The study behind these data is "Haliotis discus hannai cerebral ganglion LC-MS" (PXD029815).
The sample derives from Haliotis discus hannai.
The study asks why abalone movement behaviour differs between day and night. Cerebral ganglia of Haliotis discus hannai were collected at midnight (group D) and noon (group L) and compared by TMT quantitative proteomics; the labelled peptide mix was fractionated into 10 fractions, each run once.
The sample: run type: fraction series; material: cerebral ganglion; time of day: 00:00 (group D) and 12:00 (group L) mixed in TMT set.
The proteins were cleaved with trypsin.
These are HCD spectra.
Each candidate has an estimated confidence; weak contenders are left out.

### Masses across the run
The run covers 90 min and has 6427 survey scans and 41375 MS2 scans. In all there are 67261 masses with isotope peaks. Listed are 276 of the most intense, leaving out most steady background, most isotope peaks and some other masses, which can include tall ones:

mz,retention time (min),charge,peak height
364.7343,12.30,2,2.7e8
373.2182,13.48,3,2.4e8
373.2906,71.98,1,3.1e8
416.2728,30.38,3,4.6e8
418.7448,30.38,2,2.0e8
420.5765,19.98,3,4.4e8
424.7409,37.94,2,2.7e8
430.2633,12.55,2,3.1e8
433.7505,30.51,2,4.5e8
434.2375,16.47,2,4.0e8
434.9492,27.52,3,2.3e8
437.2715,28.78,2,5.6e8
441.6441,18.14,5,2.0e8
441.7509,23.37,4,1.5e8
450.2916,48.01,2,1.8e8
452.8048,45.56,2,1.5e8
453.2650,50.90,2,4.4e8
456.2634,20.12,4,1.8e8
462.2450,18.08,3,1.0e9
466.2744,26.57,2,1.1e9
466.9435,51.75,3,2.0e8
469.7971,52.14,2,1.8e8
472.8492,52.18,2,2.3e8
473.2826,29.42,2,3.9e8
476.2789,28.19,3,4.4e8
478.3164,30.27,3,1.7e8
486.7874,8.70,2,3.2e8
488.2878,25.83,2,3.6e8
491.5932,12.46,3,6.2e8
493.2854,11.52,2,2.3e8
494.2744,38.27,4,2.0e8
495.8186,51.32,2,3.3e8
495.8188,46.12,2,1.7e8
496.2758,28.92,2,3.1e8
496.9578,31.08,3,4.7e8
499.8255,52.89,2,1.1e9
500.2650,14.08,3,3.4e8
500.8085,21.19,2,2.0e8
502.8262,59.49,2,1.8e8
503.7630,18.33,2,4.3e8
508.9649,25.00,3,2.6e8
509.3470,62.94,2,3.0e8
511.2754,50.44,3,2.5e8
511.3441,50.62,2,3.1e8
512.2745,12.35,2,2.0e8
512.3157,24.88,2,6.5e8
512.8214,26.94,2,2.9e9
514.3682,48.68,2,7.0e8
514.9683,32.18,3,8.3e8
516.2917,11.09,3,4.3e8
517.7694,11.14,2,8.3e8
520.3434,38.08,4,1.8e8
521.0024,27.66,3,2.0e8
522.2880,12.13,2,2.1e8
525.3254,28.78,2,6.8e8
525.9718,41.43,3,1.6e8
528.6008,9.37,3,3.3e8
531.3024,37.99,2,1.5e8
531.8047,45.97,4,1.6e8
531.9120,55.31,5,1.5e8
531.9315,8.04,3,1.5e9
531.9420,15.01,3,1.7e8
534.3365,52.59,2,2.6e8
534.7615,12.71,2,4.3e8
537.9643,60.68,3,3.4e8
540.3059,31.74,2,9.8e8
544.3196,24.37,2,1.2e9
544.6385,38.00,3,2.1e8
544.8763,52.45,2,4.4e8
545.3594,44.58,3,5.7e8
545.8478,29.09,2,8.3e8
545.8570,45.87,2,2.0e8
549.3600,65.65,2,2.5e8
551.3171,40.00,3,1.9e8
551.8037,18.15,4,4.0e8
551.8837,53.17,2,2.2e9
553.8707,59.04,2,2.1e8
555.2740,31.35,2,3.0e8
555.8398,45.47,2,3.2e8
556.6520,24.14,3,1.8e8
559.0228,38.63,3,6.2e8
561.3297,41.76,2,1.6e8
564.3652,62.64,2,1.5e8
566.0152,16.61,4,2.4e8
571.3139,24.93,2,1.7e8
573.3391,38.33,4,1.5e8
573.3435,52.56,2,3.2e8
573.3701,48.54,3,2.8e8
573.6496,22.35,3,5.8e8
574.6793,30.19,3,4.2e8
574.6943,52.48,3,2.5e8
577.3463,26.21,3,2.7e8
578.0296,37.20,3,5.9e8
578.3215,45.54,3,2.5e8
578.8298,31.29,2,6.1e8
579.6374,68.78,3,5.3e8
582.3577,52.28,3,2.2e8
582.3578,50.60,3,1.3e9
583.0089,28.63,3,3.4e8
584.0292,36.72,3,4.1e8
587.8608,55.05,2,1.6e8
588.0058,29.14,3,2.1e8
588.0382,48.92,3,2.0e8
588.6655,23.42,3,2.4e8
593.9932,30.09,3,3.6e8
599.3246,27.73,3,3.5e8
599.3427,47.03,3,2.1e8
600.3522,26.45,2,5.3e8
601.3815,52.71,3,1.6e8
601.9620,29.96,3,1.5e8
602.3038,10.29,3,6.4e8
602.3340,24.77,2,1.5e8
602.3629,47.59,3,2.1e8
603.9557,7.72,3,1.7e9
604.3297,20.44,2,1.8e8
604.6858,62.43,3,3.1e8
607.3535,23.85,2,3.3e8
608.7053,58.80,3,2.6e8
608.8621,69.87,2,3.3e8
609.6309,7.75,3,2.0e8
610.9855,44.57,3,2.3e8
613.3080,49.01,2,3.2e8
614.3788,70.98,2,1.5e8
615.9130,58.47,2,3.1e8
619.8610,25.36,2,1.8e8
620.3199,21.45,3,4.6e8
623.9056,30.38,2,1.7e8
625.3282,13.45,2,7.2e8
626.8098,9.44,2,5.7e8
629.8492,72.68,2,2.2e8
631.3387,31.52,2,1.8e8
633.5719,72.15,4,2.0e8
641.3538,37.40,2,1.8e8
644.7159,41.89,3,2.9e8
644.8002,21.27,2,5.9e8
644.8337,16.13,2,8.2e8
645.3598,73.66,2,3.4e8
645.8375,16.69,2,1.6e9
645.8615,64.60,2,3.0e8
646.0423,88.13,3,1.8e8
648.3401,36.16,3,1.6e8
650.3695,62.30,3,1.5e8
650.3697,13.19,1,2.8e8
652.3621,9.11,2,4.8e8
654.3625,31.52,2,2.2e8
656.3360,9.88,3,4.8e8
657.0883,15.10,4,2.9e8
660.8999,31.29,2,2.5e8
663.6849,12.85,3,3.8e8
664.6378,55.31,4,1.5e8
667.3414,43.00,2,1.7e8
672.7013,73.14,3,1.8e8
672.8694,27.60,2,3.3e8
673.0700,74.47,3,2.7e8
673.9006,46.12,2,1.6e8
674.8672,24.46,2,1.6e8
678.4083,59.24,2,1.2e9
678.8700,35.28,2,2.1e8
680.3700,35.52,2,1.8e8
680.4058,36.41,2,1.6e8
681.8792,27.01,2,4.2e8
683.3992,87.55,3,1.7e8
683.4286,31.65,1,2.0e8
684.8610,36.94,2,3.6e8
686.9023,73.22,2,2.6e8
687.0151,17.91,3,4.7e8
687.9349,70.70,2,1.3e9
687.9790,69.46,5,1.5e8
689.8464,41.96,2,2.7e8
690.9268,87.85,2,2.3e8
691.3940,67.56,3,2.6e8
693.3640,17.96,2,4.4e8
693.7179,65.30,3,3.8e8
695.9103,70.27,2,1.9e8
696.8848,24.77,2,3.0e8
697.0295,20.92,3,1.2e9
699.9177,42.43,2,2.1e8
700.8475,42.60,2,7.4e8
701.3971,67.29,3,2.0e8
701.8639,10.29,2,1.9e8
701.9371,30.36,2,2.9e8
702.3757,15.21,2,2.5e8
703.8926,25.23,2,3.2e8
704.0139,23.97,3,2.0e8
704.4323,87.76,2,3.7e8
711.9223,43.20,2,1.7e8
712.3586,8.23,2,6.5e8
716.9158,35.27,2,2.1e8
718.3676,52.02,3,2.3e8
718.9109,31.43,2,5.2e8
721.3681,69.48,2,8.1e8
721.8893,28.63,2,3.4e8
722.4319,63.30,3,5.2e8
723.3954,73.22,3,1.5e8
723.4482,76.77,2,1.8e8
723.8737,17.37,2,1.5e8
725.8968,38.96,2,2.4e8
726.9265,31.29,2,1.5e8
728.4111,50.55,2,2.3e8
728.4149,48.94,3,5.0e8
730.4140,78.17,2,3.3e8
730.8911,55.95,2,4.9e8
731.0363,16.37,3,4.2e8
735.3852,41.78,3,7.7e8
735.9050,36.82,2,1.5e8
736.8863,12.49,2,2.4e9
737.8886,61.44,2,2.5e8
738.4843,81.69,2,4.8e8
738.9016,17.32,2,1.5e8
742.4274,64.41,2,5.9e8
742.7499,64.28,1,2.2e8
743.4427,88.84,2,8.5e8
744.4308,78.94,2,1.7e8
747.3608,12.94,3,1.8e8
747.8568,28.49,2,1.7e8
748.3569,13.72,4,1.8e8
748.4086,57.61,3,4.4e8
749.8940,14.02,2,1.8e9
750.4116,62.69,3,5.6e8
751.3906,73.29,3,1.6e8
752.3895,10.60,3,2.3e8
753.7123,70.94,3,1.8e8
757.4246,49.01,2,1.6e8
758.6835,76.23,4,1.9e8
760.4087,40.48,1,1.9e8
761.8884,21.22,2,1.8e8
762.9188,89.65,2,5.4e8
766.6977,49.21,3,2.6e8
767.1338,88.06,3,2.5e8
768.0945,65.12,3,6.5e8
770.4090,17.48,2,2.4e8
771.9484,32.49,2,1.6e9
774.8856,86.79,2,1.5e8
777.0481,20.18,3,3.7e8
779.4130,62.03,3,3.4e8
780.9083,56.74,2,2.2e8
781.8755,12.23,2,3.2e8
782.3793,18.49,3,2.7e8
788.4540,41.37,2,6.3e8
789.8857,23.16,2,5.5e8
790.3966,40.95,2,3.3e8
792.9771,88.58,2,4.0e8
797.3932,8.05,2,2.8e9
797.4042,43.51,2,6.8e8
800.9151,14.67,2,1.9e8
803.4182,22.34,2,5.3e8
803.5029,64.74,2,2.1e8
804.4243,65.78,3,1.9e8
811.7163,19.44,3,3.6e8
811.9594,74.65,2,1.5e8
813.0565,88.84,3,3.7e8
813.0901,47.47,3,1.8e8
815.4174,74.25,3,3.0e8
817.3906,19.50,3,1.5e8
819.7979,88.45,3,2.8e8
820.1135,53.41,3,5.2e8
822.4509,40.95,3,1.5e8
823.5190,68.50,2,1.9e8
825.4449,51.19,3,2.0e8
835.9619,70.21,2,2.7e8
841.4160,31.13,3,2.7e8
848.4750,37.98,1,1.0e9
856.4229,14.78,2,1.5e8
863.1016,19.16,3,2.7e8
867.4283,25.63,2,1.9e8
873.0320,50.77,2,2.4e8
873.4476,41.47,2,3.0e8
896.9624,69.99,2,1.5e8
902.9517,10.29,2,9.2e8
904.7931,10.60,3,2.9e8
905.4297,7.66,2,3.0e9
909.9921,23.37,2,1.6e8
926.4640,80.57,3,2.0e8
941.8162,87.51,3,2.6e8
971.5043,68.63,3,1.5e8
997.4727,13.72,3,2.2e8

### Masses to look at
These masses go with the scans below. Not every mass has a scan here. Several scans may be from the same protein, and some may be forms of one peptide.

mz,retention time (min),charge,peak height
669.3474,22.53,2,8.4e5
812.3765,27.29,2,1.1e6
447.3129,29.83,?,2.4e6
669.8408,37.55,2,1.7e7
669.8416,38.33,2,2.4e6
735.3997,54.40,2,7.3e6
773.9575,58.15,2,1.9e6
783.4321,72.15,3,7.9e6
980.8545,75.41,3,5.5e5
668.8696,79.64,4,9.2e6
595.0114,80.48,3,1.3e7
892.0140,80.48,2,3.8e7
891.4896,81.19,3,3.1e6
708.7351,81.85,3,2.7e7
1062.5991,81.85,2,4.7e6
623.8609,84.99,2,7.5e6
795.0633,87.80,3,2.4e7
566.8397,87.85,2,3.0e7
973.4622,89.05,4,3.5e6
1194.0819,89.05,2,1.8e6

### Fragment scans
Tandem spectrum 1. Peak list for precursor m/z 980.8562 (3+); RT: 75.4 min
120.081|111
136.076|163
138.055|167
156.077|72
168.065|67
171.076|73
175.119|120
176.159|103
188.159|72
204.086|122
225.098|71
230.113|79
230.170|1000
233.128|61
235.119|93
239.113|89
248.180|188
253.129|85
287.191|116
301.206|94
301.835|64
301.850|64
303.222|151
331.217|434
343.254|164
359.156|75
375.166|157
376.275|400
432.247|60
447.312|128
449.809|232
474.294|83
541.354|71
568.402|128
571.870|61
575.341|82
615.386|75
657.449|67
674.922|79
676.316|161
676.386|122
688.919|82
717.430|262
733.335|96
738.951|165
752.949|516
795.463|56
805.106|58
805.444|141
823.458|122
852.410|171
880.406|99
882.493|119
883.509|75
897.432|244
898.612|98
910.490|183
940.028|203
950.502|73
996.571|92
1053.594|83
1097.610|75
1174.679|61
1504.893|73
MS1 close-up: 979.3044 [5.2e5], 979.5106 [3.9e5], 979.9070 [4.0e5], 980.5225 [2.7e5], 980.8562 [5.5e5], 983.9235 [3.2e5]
Peak annotations: 331.22 b1; 541.35 b3; 898.61 b4; 449.81 b4++; 571.87 b6++; 615.39 b7++; 688.92 b8++; 717.43 b9++; 1504.89 b10; 752.95 b10++; 940.03 b13++; 996.57 b14++; 1053.59 b15++; 303.22 a1; 359.16 internal-TQE; 375.17 internal-PYN; 568.40 internal-PLK(tmt); 120.08 F immonium; 136.08 Y immonium; 230.17 cleaved tag
Call: (tmt)-TPLK(tmt)PFSFGAPYNLNSHTQEFS
Reliability: fairly high
Source protein: Hemocyanin type 1 (A0A7R6RYX0, Haliotis discus)

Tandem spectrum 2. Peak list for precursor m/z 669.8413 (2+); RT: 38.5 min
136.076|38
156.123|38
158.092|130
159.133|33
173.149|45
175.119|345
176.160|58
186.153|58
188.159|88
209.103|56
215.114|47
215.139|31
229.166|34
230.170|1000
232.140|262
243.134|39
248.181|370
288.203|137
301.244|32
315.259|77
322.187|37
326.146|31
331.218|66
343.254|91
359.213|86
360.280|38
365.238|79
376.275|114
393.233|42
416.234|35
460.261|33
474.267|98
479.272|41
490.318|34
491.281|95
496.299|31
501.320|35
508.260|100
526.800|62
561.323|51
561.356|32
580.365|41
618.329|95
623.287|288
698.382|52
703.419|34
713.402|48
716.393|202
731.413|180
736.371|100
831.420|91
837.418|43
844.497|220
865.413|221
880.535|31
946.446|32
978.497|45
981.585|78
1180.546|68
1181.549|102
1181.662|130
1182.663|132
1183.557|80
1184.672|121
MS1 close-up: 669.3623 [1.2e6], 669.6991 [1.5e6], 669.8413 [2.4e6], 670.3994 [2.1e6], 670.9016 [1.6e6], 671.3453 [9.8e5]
Peak annotations: 175.12 y1; 232.14 y2; 474.27 y4; 716.39 y6; 831.42 y7; 946.45 y8; 393.23 b1; 508.26 b2; 623.29 b3; 736.37 b4; 865.41 b5; 978.50 b6; 158.09 y1-NH3; 215.11 y2-NH3; 698.38 y6-H2O; 365.24 a1; 837.42 a5; 136.08 Y immonium; 230.17 cleaved tag
Call: (tmt)-YDN(deam)LELEGR
Reliability: high
Source protein: Hemocyanin type 1 (A0A7R6RYX0, Haliotis discus)

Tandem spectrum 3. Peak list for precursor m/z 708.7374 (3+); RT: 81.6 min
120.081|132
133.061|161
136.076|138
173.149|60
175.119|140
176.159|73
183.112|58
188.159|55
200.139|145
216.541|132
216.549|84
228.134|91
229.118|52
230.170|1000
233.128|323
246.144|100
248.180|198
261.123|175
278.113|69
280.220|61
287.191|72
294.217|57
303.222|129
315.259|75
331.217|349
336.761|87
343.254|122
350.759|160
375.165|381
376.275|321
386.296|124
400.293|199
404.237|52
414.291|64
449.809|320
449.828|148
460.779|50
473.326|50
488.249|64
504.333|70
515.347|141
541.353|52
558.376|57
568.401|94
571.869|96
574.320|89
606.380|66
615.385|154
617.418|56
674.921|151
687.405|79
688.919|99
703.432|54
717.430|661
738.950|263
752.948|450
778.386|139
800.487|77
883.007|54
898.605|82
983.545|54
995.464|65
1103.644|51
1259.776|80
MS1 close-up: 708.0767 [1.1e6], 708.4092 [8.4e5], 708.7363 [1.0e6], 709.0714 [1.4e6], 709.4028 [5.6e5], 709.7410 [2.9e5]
Against scan 1, the neutral mass is about 816.36 Da lighter. The peaks in common include scan 1's b3, b4, b4++, b6++, b7++, b8++, b9++ and b10++.
Peak annotations: 133.06 y1; 246.14 y2; 331.22 b1; 541.35 b3; 898.61 b4; 449.81 b4++; 571.87 b6++; 615.39 b7++; 688.92 b8++; 717.43 b9++; 752.95 b10++; 883.01 b12++; 228.13 y2-H2O; 229.12 y2-NH3; 606.38 b7-H2O++; 303.22 a1; 375.17 internal-PYN; 488.25 internal-PYNL; 568.40 internal-PLK(tmt); 120.08 F immonium; 136.08 Y immonium; 230.17 cleaved tag
Call: (tmt)-TPLK(tmt)PFSFGAPYNLN
Reliability: high
Source protein: Hemocyanin type 1 (A0A7R6RYX0, Haliotis discus)

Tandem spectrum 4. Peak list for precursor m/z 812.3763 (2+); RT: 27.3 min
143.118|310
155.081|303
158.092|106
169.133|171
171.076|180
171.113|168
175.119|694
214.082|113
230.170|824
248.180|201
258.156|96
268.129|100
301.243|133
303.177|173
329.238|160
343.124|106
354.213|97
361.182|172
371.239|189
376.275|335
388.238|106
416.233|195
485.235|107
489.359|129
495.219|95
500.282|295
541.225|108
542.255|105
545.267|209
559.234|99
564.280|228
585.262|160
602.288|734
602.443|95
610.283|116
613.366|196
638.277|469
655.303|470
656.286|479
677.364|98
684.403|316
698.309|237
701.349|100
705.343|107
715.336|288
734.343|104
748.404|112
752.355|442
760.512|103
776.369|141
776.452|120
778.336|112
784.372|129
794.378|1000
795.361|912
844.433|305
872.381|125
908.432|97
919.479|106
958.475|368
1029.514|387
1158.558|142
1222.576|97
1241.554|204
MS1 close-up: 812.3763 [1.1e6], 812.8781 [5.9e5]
Peak annotations: 175.12 y1; 564.28 y4; 677.36 y5; 748.40 y6; 908.43 y7; 655.30 y11++; 171.11 b2; 158.09 y1-NH3; 258.16 y2-CH4SO; 371.24 y3-CH4SO; 500.28 y4-CH4SO; 613.37 y5-CH4SO; 684.40 y6-CH4SO; 844.43 y7-CH4SO; 958.48 y8-CH4SO; 1029.51 y9-CH4SO; 1158.56 y10-CH4SO; 698.31 b8-H2O; 143.12 a2
Call: GLSGSEANC(cam)AIELM(ox)R
Reliability: high
Source protein: Hemocyanin type 1 (A0A7R6RYX0, Haliotis discus)

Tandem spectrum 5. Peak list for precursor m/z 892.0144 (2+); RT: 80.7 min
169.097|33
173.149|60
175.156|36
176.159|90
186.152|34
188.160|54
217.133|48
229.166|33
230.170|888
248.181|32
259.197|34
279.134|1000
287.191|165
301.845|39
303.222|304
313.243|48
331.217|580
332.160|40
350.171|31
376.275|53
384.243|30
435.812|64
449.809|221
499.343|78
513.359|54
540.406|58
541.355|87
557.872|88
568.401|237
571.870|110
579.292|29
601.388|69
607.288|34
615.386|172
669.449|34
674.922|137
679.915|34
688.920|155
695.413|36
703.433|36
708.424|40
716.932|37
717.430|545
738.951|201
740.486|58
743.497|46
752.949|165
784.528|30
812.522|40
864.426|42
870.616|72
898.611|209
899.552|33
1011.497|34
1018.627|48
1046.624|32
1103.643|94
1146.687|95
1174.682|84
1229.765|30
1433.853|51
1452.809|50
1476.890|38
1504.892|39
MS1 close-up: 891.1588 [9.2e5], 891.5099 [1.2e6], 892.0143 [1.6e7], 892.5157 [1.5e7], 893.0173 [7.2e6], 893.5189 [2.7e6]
Relative to scan 3, this peptide measures about 341.18 Da lighter. The peaks in common include scan 3's b1, b3, b4, b6++, b7++, b8++, b9++ and b10++.
Peak annotations: 279.13 y2; 350.17 y3; 1452.81 y11; 331.22 b1; 541.36 b3; 898.61 b4; 571.87 b6++; 1229.77 b7; 615.39 b7++; 688.92 b8++; 1433.85 b9; 717.43 b9++; 1504.89 b10; 752.95 b10++; 332.16 y3-H2O; 679.92 b8-H2O++; 708.42 b9-H2O++; 303.22 a1; 513.36 a3; 870.62 a4; 1476.89 a10; 169.10 internal-AP; 568.40 internal-PLK(tmt); 607.29 internal-PFSFGA; 812.52 internal-PLK(tmt)PF; 899.55 internal-PLK(tmt)PFS; 230.17 cleaved tag
Call: (tmt)-TPLK(tmt)PFSFGAPY
Reliability: high
Source protein: Hemocyanin type 1 (A0A7R6RYX0, Haliotis discus)

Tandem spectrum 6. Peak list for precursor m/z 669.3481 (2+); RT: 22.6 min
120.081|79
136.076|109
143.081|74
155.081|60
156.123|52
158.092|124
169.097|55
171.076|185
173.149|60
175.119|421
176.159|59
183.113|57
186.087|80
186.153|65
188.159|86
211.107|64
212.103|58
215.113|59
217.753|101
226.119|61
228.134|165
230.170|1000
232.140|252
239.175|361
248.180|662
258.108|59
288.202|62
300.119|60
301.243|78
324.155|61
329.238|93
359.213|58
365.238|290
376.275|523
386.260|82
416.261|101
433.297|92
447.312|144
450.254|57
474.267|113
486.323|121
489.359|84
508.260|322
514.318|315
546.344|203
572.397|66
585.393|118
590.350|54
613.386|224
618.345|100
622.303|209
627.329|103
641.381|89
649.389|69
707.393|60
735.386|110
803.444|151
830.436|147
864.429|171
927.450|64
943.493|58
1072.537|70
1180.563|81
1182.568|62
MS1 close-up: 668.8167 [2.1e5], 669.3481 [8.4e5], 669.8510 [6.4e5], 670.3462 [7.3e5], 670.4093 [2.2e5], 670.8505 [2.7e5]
Relative to scan 2, the neutral mass is about 0.99 Da lighter. The peaks in common include that scan's b2, y1, y2 and y4. Moved by the same mass: scan 2's b3 to 622.30, b4 to 735.39, b5 to 864.43, y7 to 830.44.
Peak annotations: 175.12 y1; 232.14 y2; 474.27 y4; 830.44 y7; 508.26 b2; 622.30 b3; 735.39 b4; 864.43 b5; 158.09 y1-NH3; 215.11 y2-NH3; 927.45 y8-H2O; 365.24 a1; 707.39 a4; 136.08 Y immonium; 230.17 cleaved tag
Call: (tmt)-YDNLELEGR
Reliability: high
Source protein: Hemocyanin type 1 (A0A7R6RYX0, Haliotis discus)

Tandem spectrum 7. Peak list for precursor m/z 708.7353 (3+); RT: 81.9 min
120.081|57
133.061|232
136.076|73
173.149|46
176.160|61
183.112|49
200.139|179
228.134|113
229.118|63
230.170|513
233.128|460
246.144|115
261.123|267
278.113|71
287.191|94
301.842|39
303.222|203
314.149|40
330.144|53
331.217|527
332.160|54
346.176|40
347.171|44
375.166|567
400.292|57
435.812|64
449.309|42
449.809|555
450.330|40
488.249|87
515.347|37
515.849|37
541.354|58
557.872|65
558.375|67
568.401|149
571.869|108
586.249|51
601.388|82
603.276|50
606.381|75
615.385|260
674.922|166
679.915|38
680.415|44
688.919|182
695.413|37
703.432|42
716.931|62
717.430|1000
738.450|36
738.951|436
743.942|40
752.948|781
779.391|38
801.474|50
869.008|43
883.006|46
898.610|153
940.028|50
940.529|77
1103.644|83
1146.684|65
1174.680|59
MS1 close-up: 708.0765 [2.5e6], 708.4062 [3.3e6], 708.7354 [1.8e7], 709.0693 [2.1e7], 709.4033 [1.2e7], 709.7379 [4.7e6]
The same precursor as scan 3 and at about the same time. Shared peaks include that scan's b6++, b7++, b8++, b9++, b10++, b12++, y1 and y2.
Peak annotations: 133.06 y1; 246.14 y2; 331.22 b1; 541.35 b3; 898.61 b4; 449.81 b4++; 571.87 b6++; 615.39 b7++; 688.92 b8++; 717.43 b9++; 752.95 b10++; 801.47 b11++; 883.01 b12++; 940.03 b13++; 228.13 y2-H2O; 229.12 y2-NH3; 603.28 y5-NH3; 606.38 b7-H2O++; 679.92 b8-H2O++; 743.94 b10-H2O++; 303.22 a1; 233.13 internal-PY-CO; 261.12 internal-PY; 278.11 internal-YN; 314.15 internal-PFS-H2O; 332.16 internal-PFS; 375.17 internal-PYN; 488.25 internal-PYNL; 568.40 internal-PLK(tmt); 120.08 F immonium; 136.08 Y immonium; 230.17 cleaved tag; 680.42 b8-H2O++ iso1; 940.53 b13++ iso1
Call: (tmt)-TPLK(tmt)PFSFGAPYNLN
Reliability: high
Source protein: Hemocyanin type 1 (A0A7R6RYX0, Haliotis discus)

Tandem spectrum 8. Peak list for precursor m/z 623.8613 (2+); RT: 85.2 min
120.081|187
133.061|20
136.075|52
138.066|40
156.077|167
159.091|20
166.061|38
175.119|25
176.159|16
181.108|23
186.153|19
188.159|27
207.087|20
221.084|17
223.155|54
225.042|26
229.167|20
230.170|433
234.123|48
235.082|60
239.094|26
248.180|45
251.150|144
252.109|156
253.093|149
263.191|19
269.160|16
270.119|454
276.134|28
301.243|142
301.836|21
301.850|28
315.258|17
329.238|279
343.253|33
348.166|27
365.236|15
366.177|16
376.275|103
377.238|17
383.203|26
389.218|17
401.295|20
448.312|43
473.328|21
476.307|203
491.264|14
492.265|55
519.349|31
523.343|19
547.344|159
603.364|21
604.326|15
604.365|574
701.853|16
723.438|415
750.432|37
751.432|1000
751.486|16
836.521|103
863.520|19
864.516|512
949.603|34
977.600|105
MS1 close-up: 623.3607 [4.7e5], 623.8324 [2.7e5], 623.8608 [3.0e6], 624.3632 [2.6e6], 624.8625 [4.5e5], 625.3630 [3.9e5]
Peak annotations: 133.06 y1; 270.12 y2; 383.20 y3; 329.24 b1; 476.31 b2; 547.34 b3; 604.37 b4; 751.43 b5; 864.52 b6; 977.60 b7; 252.11 y2-H2O; 253.09 y2-NH3; 366.18 y3-NH3; 301.24 a1; 448.31 a2; 519.35 a3; 723.44 a5; 836.52 a6; 949.60 a7; 223.16 internal-LH-CO; 251.15 internal-LH; 276.13 internal-FAG; 389.22 internal-AGFL; 120.08 F immonium; 230.17 cleaved tag
Call: (tmt)-VFAGFLLHN
Reliability: high
Source protein: Hemocyanin type 1 (A0A7R6RYX0, Haliotis discus)

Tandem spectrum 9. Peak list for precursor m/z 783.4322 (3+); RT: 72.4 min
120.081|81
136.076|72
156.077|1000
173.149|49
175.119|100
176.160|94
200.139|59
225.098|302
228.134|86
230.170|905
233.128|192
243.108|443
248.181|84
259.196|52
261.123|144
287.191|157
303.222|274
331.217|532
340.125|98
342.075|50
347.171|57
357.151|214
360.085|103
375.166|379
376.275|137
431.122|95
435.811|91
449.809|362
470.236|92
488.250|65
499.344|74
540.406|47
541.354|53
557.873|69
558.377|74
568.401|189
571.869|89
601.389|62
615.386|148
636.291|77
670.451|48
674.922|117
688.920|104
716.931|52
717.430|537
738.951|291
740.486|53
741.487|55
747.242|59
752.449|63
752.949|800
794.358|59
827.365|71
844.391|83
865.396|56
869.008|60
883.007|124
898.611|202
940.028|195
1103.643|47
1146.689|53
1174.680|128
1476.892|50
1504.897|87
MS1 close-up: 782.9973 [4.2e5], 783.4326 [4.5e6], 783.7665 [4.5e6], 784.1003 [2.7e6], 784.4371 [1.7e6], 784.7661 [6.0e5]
Against scan 3, the neutral mass is about 224.08 Da heavier. The peaks in common include scan 3's b4, b4++, b6++, b7++, b8++, b9++, b10++ and b12++. Shifted by that mass: that scan's y1 to 357.15 (y3 here), y2 to 470.24 (y4 here).
Peak annotations: 156.08 y1; 243.11 y2; 357.15 y3; 470.24 y4; 844.39 y7; 331.22 b1; 541.35 b3; 898.61 b4; 449.81 b4++; 571.87 b6++; 615.39 b7++; 688.92 b8++; 717.43 b9++; 1504.90 b10; 752.95 b10++; 883.01 b12++; 940.03 b13++; 225.10 y2-H2O; 340.13 y3-NH3; 827.37 y7-NH3; 303.22 a1; 1476.89 a10; 200.14 internal-NL-CO; 228.13 internal-NL; 233.13 internal-PY-CO; 261.12 internal-PY; 375.17 internal-PYN; 488.25 internal-PYNL; 568.40 internal-PLK(tmt); 120.08 F immonium; 136.08 Y immonium; 230.17 cleaved tag
Call: (tmt)-TPLK(tmt)PFSFGAPYNLNSH
Reliability: high
Source protein: Hemocyanin type 1 (A0A7R6RYX0, Haliotis discus)

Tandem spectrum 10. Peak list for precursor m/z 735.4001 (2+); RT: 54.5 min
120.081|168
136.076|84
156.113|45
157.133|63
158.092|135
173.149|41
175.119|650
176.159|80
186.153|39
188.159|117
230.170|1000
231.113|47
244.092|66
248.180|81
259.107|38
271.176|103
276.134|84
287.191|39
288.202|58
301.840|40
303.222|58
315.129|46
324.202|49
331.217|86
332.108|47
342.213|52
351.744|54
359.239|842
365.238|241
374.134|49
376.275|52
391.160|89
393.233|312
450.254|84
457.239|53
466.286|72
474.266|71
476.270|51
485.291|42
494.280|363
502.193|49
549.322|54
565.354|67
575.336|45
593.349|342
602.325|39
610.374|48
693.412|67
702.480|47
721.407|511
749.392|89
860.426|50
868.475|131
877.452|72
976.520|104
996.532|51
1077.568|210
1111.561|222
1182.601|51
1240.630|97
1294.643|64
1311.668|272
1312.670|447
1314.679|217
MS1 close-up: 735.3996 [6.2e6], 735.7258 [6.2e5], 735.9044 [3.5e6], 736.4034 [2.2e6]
Peak annotations: 175.12 y1; 288.20 y2; 359.24 y3; 474.27 y4; 602.33 y5; 749.39 y6; 877.45 y7; 976.52 y8; 1077.57 y9; 393.23 b1; 494.28 b2; 593.35 b3; 721.41 b4; 868.48 b5; 996.53 b6; 1111.56 b7; 1182.60 b8; 158.09 y1-NH3; 271.18 y2-NH3; 342.21 y3-NH3; 457.24 y4-NH3; 860.43 y7-NH3; 476.27 b2-H2O; 575.34 b3-H2O; 365.24 a1; 466.29 a2; 565.35 a3; 693.41 a4; 244.09 internal-QD; 276.13 internal-QF; 315.13 internal-QDA; 391.16 internal-FQD; 120.08 F immonium; 136.08 Y immonium; 230.17 cleaved tag
Call: (tmt)-YTVQFQDALR
Reliability: high
Source protein: Hemocyanin type 1 (A0A7R6RYX0, Haliotis discus)

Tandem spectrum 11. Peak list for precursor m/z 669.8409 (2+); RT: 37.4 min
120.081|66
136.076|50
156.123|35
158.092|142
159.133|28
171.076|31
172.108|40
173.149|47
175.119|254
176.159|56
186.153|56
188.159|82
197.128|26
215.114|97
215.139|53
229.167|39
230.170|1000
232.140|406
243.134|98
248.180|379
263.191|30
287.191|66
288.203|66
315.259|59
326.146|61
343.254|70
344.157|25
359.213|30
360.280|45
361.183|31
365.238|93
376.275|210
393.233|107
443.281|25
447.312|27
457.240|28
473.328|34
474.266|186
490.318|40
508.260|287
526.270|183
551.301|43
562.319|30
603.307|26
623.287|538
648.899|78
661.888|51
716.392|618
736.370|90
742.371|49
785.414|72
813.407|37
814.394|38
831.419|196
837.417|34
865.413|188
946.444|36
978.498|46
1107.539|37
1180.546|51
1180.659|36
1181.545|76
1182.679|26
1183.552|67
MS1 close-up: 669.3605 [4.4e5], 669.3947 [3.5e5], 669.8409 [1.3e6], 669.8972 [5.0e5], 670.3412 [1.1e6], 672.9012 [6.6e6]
The same precursor as scan 2. The peaks in common include scan 2's b5, b6, y1, y2, y4, y6, y7 and y8.
Peak annotations: 175.12 y1; 232.14 y2; 361.18 y3; 474.27 y4; 603.31 y5; 716.39 y6; 831.42 y7; 946.44 y8; 393.23 b1; 508.26 b2; 623.29 b3; 736.37 b4; 865.41 b5; 978.50 b6; 1107.54 b7; 158.09 y1-NH3; 215.11 y2-NH3; 344.16 y3-NH3; 457.24 y4-NH3; 813.41 y7-H2O; 814.39 y7-NH3; 365.24 a1; 837.42 a5; 215.14 internal-LE-CO; 243.13 internal-LE; 136.08 Y immonium; 230.17 cleaved tag
Call: (tmt)-YDN(deam)LELEGR
Reliability: high
Source protein: Hemocyanin type 1 (A0A7R6RYX0, Haliotis discus)

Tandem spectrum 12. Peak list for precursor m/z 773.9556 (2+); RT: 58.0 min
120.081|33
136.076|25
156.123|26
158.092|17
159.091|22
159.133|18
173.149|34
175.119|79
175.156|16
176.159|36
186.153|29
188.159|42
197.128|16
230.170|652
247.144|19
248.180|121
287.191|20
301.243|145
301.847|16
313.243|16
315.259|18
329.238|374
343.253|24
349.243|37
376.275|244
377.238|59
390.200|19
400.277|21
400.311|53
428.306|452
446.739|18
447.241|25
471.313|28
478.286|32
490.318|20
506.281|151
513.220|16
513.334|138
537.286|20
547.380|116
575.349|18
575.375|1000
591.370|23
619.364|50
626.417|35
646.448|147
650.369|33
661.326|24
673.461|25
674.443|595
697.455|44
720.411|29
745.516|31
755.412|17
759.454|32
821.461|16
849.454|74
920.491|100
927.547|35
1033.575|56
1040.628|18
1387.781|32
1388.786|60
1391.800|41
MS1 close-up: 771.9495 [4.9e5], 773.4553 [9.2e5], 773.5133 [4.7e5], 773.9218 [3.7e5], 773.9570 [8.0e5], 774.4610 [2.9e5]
Peak annotations: 376.28 y1; 513.33 y2; 626.42 y3; 697.46 y4; 927.55 y6; 1040.63 y7; 377.24 b1; 506.28 b2; 619.36 b3; 720.41 b4; 849.45 b5; 920.49 b6; 1033.58 b7; 349.24 a1; 478.29 a2; 591.37 a3; 821.46 a5; 120.08 F immonium; 230.17 cleaved tag
Call: (tmt)-FEITEALHK(tmt) as its M+1 isotope
Reliability: high
Source protein: Hemocyanin type 1 (A0A7R6RYX0, Haliotis discus)

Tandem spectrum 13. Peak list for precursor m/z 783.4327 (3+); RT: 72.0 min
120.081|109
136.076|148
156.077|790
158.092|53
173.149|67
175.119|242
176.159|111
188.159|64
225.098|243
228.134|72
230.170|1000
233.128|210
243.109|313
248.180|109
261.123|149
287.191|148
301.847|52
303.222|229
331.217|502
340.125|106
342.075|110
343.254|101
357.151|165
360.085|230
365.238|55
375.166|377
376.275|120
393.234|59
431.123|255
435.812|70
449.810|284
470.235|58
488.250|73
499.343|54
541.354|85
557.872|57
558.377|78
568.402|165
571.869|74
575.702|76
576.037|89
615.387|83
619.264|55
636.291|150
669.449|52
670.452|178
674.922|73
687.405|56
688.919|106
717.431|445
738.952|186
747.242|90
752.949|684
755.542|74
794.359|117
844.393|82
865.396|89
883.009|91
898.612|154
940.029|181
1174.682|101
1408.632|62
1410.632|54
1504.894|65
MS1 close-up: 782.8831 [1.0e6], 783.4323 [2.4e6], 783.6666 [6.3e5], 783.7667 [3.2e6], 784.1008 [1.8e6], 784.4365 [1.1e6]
The same precursor as scan 9 and at about the same time. Recurring here: that scan's b10++, b12++, b13++, y1, y2, y3, y4 and y7.
Peak annotations: 156.08 y1; 243.11 y2; 357.15 y3; 470.24 y4; 844.39 y7; 331.22 b1; 541.35 b3; 898.61 b4; 449.81 b4++; 571.87 b6++; 615.39 b7++; 688.92 b8++; 717.43 b9++; 1504.89 b10; 752.95 b10++; 883.01 b12++; 940.03 b13++; 225.10 y2-H2O; 340.13 y3-NH3; 303.22 a1; 228.13 internal-NL; 233.13 internal-PY-CO; 261.12 internal-PY; 375.17 internal-PYN; 488.25 internal-PYNL; 568.40 internal-PLK(tmt); 120.08 F immonium; 136.08 Y immonium; 230.17 cleaved tag
Call: (tmt)-TPLK(tmt)PFSFGAPYNLNSH
Reliability: high
Source protein: Hemocyanin type 1 (A0A7R6RYX0, Haliotis discus)

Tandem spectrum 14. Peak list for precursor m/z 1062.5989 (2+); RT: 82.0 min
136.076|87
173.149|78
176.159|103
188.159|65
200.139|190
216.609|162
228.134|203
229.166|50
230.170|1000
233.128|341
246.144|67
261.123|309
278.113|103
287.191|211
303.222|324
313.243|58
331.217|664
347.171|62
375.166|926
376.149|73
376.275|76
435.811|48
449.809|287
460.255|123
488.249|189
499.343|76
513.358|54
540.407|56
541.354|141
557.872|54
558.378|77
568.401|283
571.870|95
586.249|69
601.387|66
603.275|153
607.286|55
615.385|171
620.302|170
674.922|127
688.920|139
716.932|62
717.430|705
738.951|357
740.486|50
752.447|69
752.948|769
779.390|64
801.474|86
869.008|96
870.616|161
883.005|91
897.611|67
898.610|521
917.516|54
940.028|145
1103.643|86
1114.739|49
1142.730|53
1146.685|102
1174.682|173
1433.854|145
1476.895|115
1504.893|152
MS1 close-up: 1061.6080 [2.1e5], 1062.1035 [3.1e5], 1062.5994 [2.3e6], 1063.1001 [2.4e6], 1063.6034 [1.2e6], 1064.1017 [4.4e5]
The same neutral mass as scan 7, at another charge and at about the same time. Recurring here: that scan's b7++, b8++, b9++, b10++, b11++, b12++, b13++ and y2.
Peak annotations: 246.14 y2; 620.30 y5; 331.22 b1; 541.35 b3; 898.61 b4; 1142.73 b6; 615.39 b7++; 688.92 b8++; 1433.85 b9; 717.43 b9++; 1504.89 b10; 752.95 b10++; 801.47 b11++; 883.01 b12++; 940.03 b13++; 228.13 y2-H2O; 603.28 y5-NH3; 303.22 a1; 513.36 a3; 870.62 a4; 1114.74 a6; 1476.90 a10; 375.17 internal-PYN; 488.25 internal-PYNL; 568.40 internal-PLK(tmt); 607.29 internal-PFSFGA; 136.08 Y immonium; 230.17 cleaved tag
Call: (tmt)-TPLK(tmt)PFSFGAPYNLN
Reliability: high
Source protein: Hemocyanin type 1 (A0A7R6RYX0, Haliotis discus)

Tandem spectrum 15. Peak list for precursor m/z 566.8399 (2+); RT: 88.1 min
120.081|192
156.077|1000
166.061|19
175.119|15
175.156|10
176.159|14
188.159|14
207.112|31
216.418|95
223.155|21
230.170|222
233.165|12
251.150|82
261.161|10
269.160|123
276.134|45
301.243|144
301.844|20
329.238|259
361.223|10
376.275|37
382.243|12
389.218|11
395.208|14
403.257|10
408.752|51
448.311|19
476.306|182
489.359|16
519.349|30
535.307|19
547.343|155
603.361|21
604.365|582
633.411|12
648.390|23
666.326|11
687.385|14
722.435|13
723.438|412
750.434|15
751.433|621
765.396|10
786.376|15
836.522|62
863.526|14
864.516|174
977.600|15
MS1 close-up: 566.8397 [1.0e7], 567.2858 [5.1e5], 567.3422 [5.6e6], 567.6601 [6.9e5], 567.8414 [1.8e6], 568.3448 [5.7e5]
Compared with scan 8, the neutral mass is about 114.04 Da lighter. Recurring here: scan 8's b1, b2, b3, b4, b5, b6 and b7. Moved by the same mass: scan 8's y2 to 156.08 (y1 here), y3 to 269.16 (y2 here).
Peak annotations: 156.08 y1; 269.16 y2; 382.24 y3; 329.24 b1; 476.31 b2; 547.34 b3; 604.37 b4; 751.43 b5; 864.52 b6; 977.60 b7; 251.15 y2-H2O; 301.24 a1; 448.31 a2; 519.35 a3; 723.44 a5; 836.52 a6; 233.17 internal-FL-CO; 261.16 internal-FL; 276.13 internal-FAG; 389.22 internal-AGFL; 120.08 F immonium; 230.17 cleaved tag
Call: (tmt)-VFAGFLLH
Reliability: high
Source protein: Hemocyanin type 1 (A0A7R6RYX0, Haliotis discus)

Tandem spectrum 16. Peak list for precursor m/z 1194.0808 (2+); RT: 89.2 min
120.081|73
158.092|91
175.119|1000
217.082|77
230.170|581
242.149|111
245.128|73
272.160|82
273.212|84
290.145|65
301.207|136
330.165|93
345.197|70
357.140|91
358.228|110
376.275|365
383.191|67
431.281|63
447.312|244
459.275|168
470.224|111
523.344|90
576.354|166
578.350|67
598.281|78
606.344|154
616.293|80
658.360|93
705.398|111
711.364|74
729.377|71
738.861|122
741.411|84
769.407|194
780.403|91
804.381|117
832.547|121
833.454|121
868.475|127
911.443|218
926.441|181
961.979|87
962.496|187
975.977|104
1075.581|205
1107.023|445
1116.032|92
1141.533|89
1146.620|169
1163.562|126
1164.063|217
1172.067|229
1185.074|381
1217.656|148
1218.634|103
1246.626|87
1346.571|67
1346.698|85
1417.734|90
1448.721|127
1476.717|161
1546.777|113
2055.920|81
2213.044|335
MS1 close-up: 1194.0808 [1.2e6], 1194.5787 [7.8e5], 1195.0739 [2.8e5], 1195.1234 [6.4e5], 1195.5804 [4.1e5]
Peak annotations: 175.12 y1; 290.15 y2; 780.40 y6; 911.44 y7; 1141.53 y9; 301.21 b1; 358.23 b2; 459.28 b3; 606.34 b4; 769.41 b5; 868.48 b6; 1246.63 b10; 1476.72 b12; 2213.04 b18; 158.09 y1-NH3; 273.21 a1; 431.28 a3; 578.35 a4; 741.41 a5; 1218.63 a10; 1448.72 a12; 1185.07 parent-H2O++; 120.08 F immonium; 230.17 cleaved tag
Call: (tmt)-AGTFYVLGGETEMPFVFDR + a sodium ion in place of a proton (+21.982 Da) (site open)
Reliability: fairly high
Source protein: Hemocyanin type 1 (A0A7R6RYX0, Haliotis discus)

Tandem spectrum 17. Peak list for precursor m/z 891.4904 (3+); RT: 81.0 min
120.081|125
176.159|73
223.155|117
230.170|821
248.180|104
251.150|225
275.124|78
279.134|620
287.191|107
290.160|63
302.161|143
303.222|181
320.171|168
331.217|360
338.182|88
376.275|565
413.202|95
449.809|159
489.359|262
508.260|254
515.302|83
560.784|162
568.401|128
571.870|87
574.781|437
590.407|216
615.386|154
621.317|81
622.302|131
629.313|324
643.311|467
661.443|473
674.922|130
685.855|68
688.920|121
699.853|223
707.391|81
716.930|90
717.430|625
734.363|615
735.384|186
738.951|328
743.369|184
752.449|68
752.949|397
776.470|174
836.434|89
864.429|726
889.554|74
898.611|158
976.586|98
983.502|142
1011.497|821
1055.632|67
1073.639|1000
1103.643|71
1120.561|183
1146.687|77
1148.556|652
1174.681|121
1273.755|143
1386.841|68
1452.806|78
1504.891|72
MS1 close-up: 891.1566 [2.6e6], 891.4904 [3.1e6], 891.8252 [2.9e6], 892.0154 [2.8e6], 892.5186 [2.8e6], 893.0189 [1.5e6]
Peak annotations: 376.28 y1; 489.36 y2; 590.41 y3; 661.44 y4; 776.47 y5; 889.55 y6; 976.59 y7; 1073.64 y8; 1273.76 y10; 1386.84 y11; 508.26 b2; 622.30 b3; 735.38 b4; 864.43 b5; 1011.50 b6; 1148.56 b7; 574.78 b7++; 643.31 b8++; 699.85 b9++; 743.37 b10++; 287.19 y3-NH3++; 1055.63 y8-H2O; 734.36 b10-H2O++; 707.39 a4; 836.43 a5; 983.50 a6; 1120.56 a7; 223.16 internal-HL-CO; 251.15 internal-HL; 275.12 internal-HH; 320.17 internal-HLS-H2O; 338.18 internal-HLS; 413.20 internal-PSLD; 120.08 F immonium; 230.17 cleaved tag
Call: (tmt)-YDNLEFHHLSIPSLDATLK(tmt) as its M+1 isotope
Reliability: high
Source protein: Hemocyanin type 1 (A0A7R6RYX0, Haliotis discus)

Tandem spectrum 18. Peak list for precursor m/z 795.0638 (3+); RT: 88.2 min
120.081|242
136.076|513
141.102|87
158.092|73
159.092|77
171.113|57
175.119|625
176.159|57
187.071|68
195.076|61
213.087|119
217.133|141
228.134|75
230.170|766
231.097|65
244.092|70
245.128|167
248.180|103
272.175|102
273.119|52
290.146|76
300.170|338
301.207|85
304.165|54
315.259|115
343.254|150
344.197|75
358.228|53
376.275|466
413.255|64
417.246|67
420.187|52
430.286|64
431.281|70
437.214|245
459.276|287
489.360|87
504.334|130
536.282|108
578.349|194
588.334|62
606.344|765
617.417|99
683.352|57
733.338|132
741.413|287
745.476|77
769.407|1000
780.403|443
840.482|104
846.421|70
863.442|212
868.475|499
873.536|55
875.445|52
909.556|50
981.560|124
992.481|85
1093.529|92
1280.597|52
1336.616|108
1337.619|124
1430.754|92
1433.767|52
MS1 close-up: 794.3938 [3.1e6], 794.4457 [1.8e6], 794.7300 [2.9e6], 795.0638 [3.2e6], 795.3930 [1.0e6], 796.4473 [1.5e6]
Peak annotations: 175.12 y1; 290.15 y2; 437.21 y3; 536.28 y4; 683.35 y5; 780.40 y6; 301.21 b1; 358.23 b2; 459.28 b3; 606.34 b4; 769.41 b5; 868.48 b6; 981.56 b7; 158.09 y1-NH3; 273.12 y2-NH3; 420.19 y3-NH3; 863.44 y7-CH4SO; 992.48 y8-CH4SO; 1093.53 y9-CH4SO; 1336.62 y12-CH4SO; 588.33 b4-H2O; 431.28 a3; 578.35 a4; 741.41 a5; 840.48 a6; 171.11 internal-LG; 187.07 internal-GE; 213.09 internal-ET-H2O; 217.13 internal-PF-CO; 228.13 internal-LGG; 231.10 internal-ET; 244.09 internal-GGE; 245.13 internal-PF; 344.20 internal-PFV; 120.08 F immonium; 136.08 Y immonium; 230.17 cleaved tag; 1337.62 y12-CH4SO iso1
Call: (tmt)-AGTFYVLGGETEM(ox)PFVFDR as its M+2 isotope
Reliability: high
Source protein: Hemocyanin type 1 (A0A7R6RYX0, Haliotis discus)

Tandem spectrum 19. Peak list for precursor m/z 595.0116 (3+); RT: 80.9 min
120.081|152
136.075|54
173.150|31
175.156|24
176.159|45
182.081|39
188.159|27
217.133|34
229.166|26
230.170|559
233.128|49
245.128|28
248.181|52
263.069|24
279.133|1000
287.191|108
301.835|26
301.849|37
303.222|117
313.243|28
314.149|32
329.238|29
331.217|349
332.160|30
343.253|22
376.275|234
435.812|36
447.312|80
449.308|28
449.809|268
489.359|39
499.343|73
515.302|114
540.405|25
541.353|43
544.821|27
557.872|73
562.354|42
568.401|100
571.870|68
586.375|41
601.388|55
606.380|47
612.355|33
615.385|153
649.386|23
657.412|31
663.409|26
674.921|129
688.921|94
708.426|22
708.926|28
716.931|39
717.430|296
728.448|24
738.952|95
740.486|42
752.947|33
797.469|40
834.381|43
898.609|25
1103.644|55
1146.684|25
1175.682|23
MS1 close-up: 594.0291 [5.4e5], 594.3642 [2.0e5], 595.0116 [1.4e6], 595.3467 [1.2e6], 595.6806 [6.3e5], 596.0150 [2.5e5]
Same neutral mass as scan 5, at another charge and at about the same time. Shared peaks include scan 5's b3, b4, b6++, b7++, b8++, b9++, b10++ and y2.
Peak annotations: 182.08 y1; 279.13 y2; 331.22 b1; 541.35 b3; 898.61 b4; 449.81 b4++; 571.87 b6++; 615.39 b7++; 688.92 b8++; 717.43 b9++; 752.95 b10++; 332.16 y3-H2O; 606.38 b7-H2O++; 708.43 b9-H2O++; 303.22 a1; 217.13 internal-PF-CO; 245.13 internal-PF; 568.40 internal-PLK(tmt); 120.08 F immonium; 136.08 Y immonium; 230.17 cleaved tag; 708.93 b9-H2O++ iso1
Call: (tmt)-TPLK(tmt)PFSFGAPY
Reliability: high
Source protein: Hemocyanin type 1 (A0A7R6RYX0, Haliotis discus)

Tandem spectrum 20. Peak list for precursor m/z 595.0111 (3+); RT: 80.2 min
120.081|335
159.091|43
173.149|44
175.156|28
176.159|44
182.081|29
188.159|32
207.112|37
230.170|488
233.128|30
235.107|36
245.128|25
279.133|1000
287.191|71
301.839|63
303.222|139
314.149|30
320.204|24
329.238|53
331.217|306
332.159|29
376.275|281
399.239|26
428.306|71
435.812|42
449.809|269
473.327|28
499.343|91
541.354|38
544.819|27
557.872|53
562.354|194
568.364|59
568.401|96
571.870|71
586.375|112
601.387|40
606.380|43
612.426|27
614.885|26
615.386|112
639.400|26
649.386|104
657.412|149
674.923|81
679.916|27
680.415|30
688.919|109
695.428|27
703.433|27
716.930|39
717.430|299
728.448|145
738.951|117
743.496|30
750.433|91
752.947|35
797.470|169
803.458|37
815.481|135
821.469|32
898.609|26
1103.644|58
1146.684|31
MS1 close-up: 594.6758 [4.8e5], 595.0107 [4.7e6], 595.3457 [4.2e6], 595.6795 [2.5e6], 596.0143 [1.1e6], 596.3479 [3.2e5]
Same precursor as scan 19. Shared peaks include that scan's b4++, b6++, b7++, b8++, b9++, b10++, y1 and y2.
Peak annotations: 182.08 y1; 279.13 y2; 331.22 b1; 541.35 b3; 898.61 b4; 449.81 b4++; 571.87 b6++; 615.39 b7++; 688.92 b8++; 717.43 b9++; 752.95 b10++; 332.16 y3-H2O; 606.38 b7-H2O++; 679.92 b8-H2O++; 303.22 a1; 207.11 internal-FS-CO; 235.11 internal-FS; 245.13 internal-PF; 568.40 internal-PLK(tmt); 120.08 F immonium; 230.17 cleaved tag; 680.42 b8-H2O++ iso1
Call: (tmt)-TPLK(tmt)PFSFGAPY
Reliability: high
Source protein: Hemocyanin type 1 (A0A7R6RYX0, Haliotis discus)

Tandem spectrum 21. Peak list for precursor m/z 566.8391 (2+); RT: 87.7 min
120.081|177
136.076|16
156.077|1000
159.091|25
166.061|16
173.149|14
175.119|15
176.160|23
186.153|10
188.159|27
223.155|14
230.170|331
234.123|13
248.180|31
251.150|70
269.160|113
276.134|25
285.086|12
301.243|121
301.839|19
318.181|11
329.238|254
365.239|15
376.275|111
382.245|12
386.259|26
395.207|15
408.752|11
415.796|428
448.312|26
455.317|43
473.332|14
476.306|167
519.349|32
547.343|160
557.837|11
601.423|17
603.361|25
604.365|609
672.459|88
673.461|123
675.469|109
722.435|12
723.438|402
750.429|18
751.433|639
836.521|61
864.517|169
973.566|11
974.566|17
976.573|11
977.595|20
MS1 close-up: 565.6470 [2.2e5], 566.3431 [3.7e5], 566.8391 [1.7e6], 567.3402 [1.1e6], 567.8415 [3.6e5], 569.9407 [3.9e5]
The same precursor as scan 15 and at about the same time. Shared peaks include scan 15's b3, b4, b5, b6, b7, y1, y2 and y3.
Peak annotations: 156.08 y1; 269.16 y2; 382.25 y3; 329.24 b1; 476.31 b2; 547.34 b3; 604.37 b4; 751.43 b5; 864.52 b6; 977.60 b7; 251.15 y2-H2O; 301.24 a1; 448.31 a2; 519.35 a3; 723.44 a5; 836.52 a6; 557.84 parent-H2O++; 276.13 internal-FAG; 318.18 internal-GFL; 120.08 F immonium; 230.17 cleaved tag
Call: (tmt)-VFAGFLLH
Reliability: high
Source protein: Hemocyanin type 1 (A0A7R6RYX0, Haliotis discus)

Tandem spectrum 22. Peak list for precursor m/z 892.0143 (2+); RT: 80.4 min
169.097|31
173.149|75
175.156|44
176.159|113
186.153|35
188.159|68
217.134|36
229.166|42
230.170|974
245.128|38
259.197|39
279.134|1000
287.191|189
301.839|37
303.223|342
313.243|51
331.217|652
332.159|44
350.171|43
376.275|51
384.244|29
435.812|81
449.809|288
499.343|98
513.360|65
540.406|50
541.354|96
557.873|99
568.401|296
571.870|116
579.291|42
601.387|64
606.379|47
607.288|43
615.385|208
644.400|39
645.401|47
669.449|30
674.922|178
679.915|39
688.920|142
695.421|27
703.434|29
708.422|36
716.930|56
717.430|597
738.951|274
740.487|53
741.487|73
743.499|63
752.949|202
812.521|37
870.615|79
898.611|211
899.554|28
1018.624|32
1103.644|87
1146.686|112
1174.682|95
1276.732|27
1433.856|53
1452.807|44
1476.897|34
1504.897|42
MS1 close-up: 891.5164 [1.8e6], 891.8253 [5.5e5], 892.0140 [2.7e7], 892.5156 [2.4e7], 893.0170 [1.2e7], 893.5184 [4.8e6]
Same precursor as scan 5 and at about the same time. The peaks in common include that scan's b8++, b9, b9++, b10, b10++, y2, y3 and y11.
Peak annotations: 279.13 y2; 350.17 y3; 1452.81 y11; 331.22 b1; 541.35 b3; 898.61 b4; 571.87 b6++; 615.39 b7++; 688.92 b8++; 1433.86 b9; 717.43 b9++; 1504.90 b10; 752.95 b10++; 332.16 y3-H2O; 606.38 b7-H2O++; 679.92 b8-H2O++; 708.42 b9-H2O++; 303.22 a1; 513.36 a3; 870.62 a4; 1476.90 a10; 169.10 internal-AP; 217.13 internal-PF-CO; 245.13 internal-PF; 568.40 internal-PLK(tmt); 607.29 internal-PFSFGA; 812.52 internal-PLK(tmt)PF; 899.55 internal-PLK(tmt)PFS; 230.17 cleaved tag
Call: (tmt)-TPLK(tmt)PFSFGAPY
Reliability: high
Source protein: Hemocyanin type 1 (A0A7R6RYX0, Haliotis discus)

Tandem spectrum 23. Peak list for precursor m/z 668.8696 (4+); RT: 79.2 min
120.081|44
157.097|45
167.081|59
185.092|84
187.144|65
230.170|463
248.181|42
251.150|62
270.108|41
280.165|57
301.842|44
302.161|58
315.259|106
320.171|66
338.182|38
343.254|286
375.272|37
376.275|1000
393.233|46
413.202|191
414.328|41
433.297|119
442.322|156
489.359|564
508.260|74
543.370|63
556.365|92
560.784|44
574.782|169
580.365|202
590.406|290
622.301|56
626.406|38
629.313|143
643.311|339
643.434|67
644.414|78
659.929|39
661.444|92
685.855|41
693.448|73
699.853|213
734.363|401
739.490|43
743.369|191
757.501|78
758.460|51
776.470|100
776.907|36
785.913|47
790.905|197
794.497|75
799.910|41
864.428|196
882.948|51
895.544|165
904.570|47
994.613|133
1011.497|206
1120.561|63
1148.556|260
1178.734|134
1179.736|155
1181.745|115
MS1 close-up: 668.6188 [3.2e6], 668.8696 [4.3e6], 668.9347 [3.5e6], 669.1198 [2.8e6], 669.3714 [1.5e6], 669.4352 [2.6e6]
Peak annotations: 376.28 y1; 489.36 y2; 590.41 y3; 661.44 y4; 776.47 y5; 393.23 b1; 508.26 b2; 622.30 b3; 864.43 b5; 1011.50 b6; 1148.56 b7; 574.78 b7++; 643.31 b8++; 699.85 b9++; 743.37 b10++; 799.91 b11++; 643.43 y4-H2O; 644.41 y4-NH3; 758.46 y5-H2O; 734.36 b10-H2O++; 790.91 b11-H2O++; 882.95 b13-H2O++; 1120.56 a7; 157.10 internal-PS-CO; 167.08 internal-PS-H2O; 185.09 internal-PS; 251.15 internal-HL; 320.17 internal-HLS-H2O; 338.18 internal-HLS; 413.20 internal-PSLD; 120.08 F immonium; 230.17 cleaved tag
Call: (tmt)-YDNLEFHHLSIPSLDATLK(tmt) as its M+1 isotope
Reliability: high
Source protein: Hemocyanin type 1 (A0A7R6RYX0, Haliotis discus)

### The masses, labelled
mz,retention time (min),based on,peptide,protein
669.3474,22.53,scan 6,(tmt)-YDNLELEGR,Hemocyanin type 1 (A0A7R6RYX0)
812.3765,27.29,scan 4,GLSGSEANC(cam)AIELM(ox)R,Hemocyanin type 1 (A0A7R6RYX0)
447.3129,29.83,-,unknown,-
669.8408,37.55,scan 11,(tmt)-YDN(deam)LELEGR,Hemocyanin type 1 (A0A7R6RYX0)
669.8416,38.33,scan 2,(tmt)-YDN(deam)LELEGR,Hemocyanin type 1 (A0A7R6RYX0)
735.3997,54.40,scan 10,(tmt)-YTVQFQDALR,Hemocyanin type 1 (A0A7R6RYX0)
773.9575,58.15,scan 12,(tmt)-FEITEALHK(tmt) as its M+1 isotope,Hemocyanin type 1 (A0A7R6RYX0)
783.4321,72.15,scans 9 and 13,(tmt)-TPLK(tmt)PFSFGAPYNLNSH,Hemocyanin type 1 (A0A7R6RYX0)
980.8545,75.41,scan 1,(tmt)-TPLK(tmt)PFSFGAPYNLNSHTQEFS,Hemocyanin type 1 (A0A7R6RYX0)
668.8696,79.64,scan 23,(tmt)-YDNLEFHHLSIPSLDATLK(tmt) as its M+1 isotope,Hemocyanin type 1 (A0A7R6RYX0)
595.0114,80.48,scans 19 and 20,(tmt)-TPLK(tmt)PFSFGAPY,Hemocyanin type 1 (A0A7R6RYX0)
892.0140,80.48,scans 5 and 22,(tmt)-TPLK(tmt)PFSFGAPY,Hemocyanin type 1 (A0A7R6RYX0)
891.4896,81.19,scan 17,(tmt)-YDNLEFHHLSIPSLDATLK(tmt) as its M+1 isotope,Hemocyanin type 1 (A0A7R6RYX0)
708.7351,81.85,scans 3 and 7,(tmt)-TPLK(tmt)PFSFGAPYNLN,Hemocyanin type 1 (A0A7R6RYX0)
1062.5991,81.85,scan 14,(tmt)-TPLK(tmt)PFSFGAPYNLN,Hemocyanin type 1 (A0A7R6RYX0)
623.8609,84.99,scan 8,(tmt)-VFAGFLLHN,Hemocyanin type 1 (A0A7R6RYX0)
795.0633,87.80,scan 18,(tmt)-AGTFYVLGGETEM(ox)PFVFDR as its M+2 isotope,Hemocyanin type 1 (A0A7R6RYX0)
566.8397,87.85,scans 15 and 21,(tmt)-VFAGFLLH,Hemocyanin type 1 (A0A7R6RYX0)
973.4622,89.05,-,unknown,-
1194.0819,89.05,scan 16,(tmt)-AGTFYVLGGETEMPFVFDR + a sodium ion in place of a proton (+21.982 Da) (site open),Hemocyanin type 1 (A0A7R6RYX0)

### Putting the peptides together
- Scans 1, 2, 3, 4, 5, 6, 7, 8, 9, 10, 11, 12, 13, 14, 15, 16, 17, 18, 19, 20, 21, 22 and 23: 12 peptides of Hemocyanin type 1 (A0A7R6RYX0, Haliotis discus). These scans cover residues 1541-1559, 1567-1575, 1601-1619, 1623-1631, 1755-1764, 1915-1951 and 1966-1974 of its 3420 residues.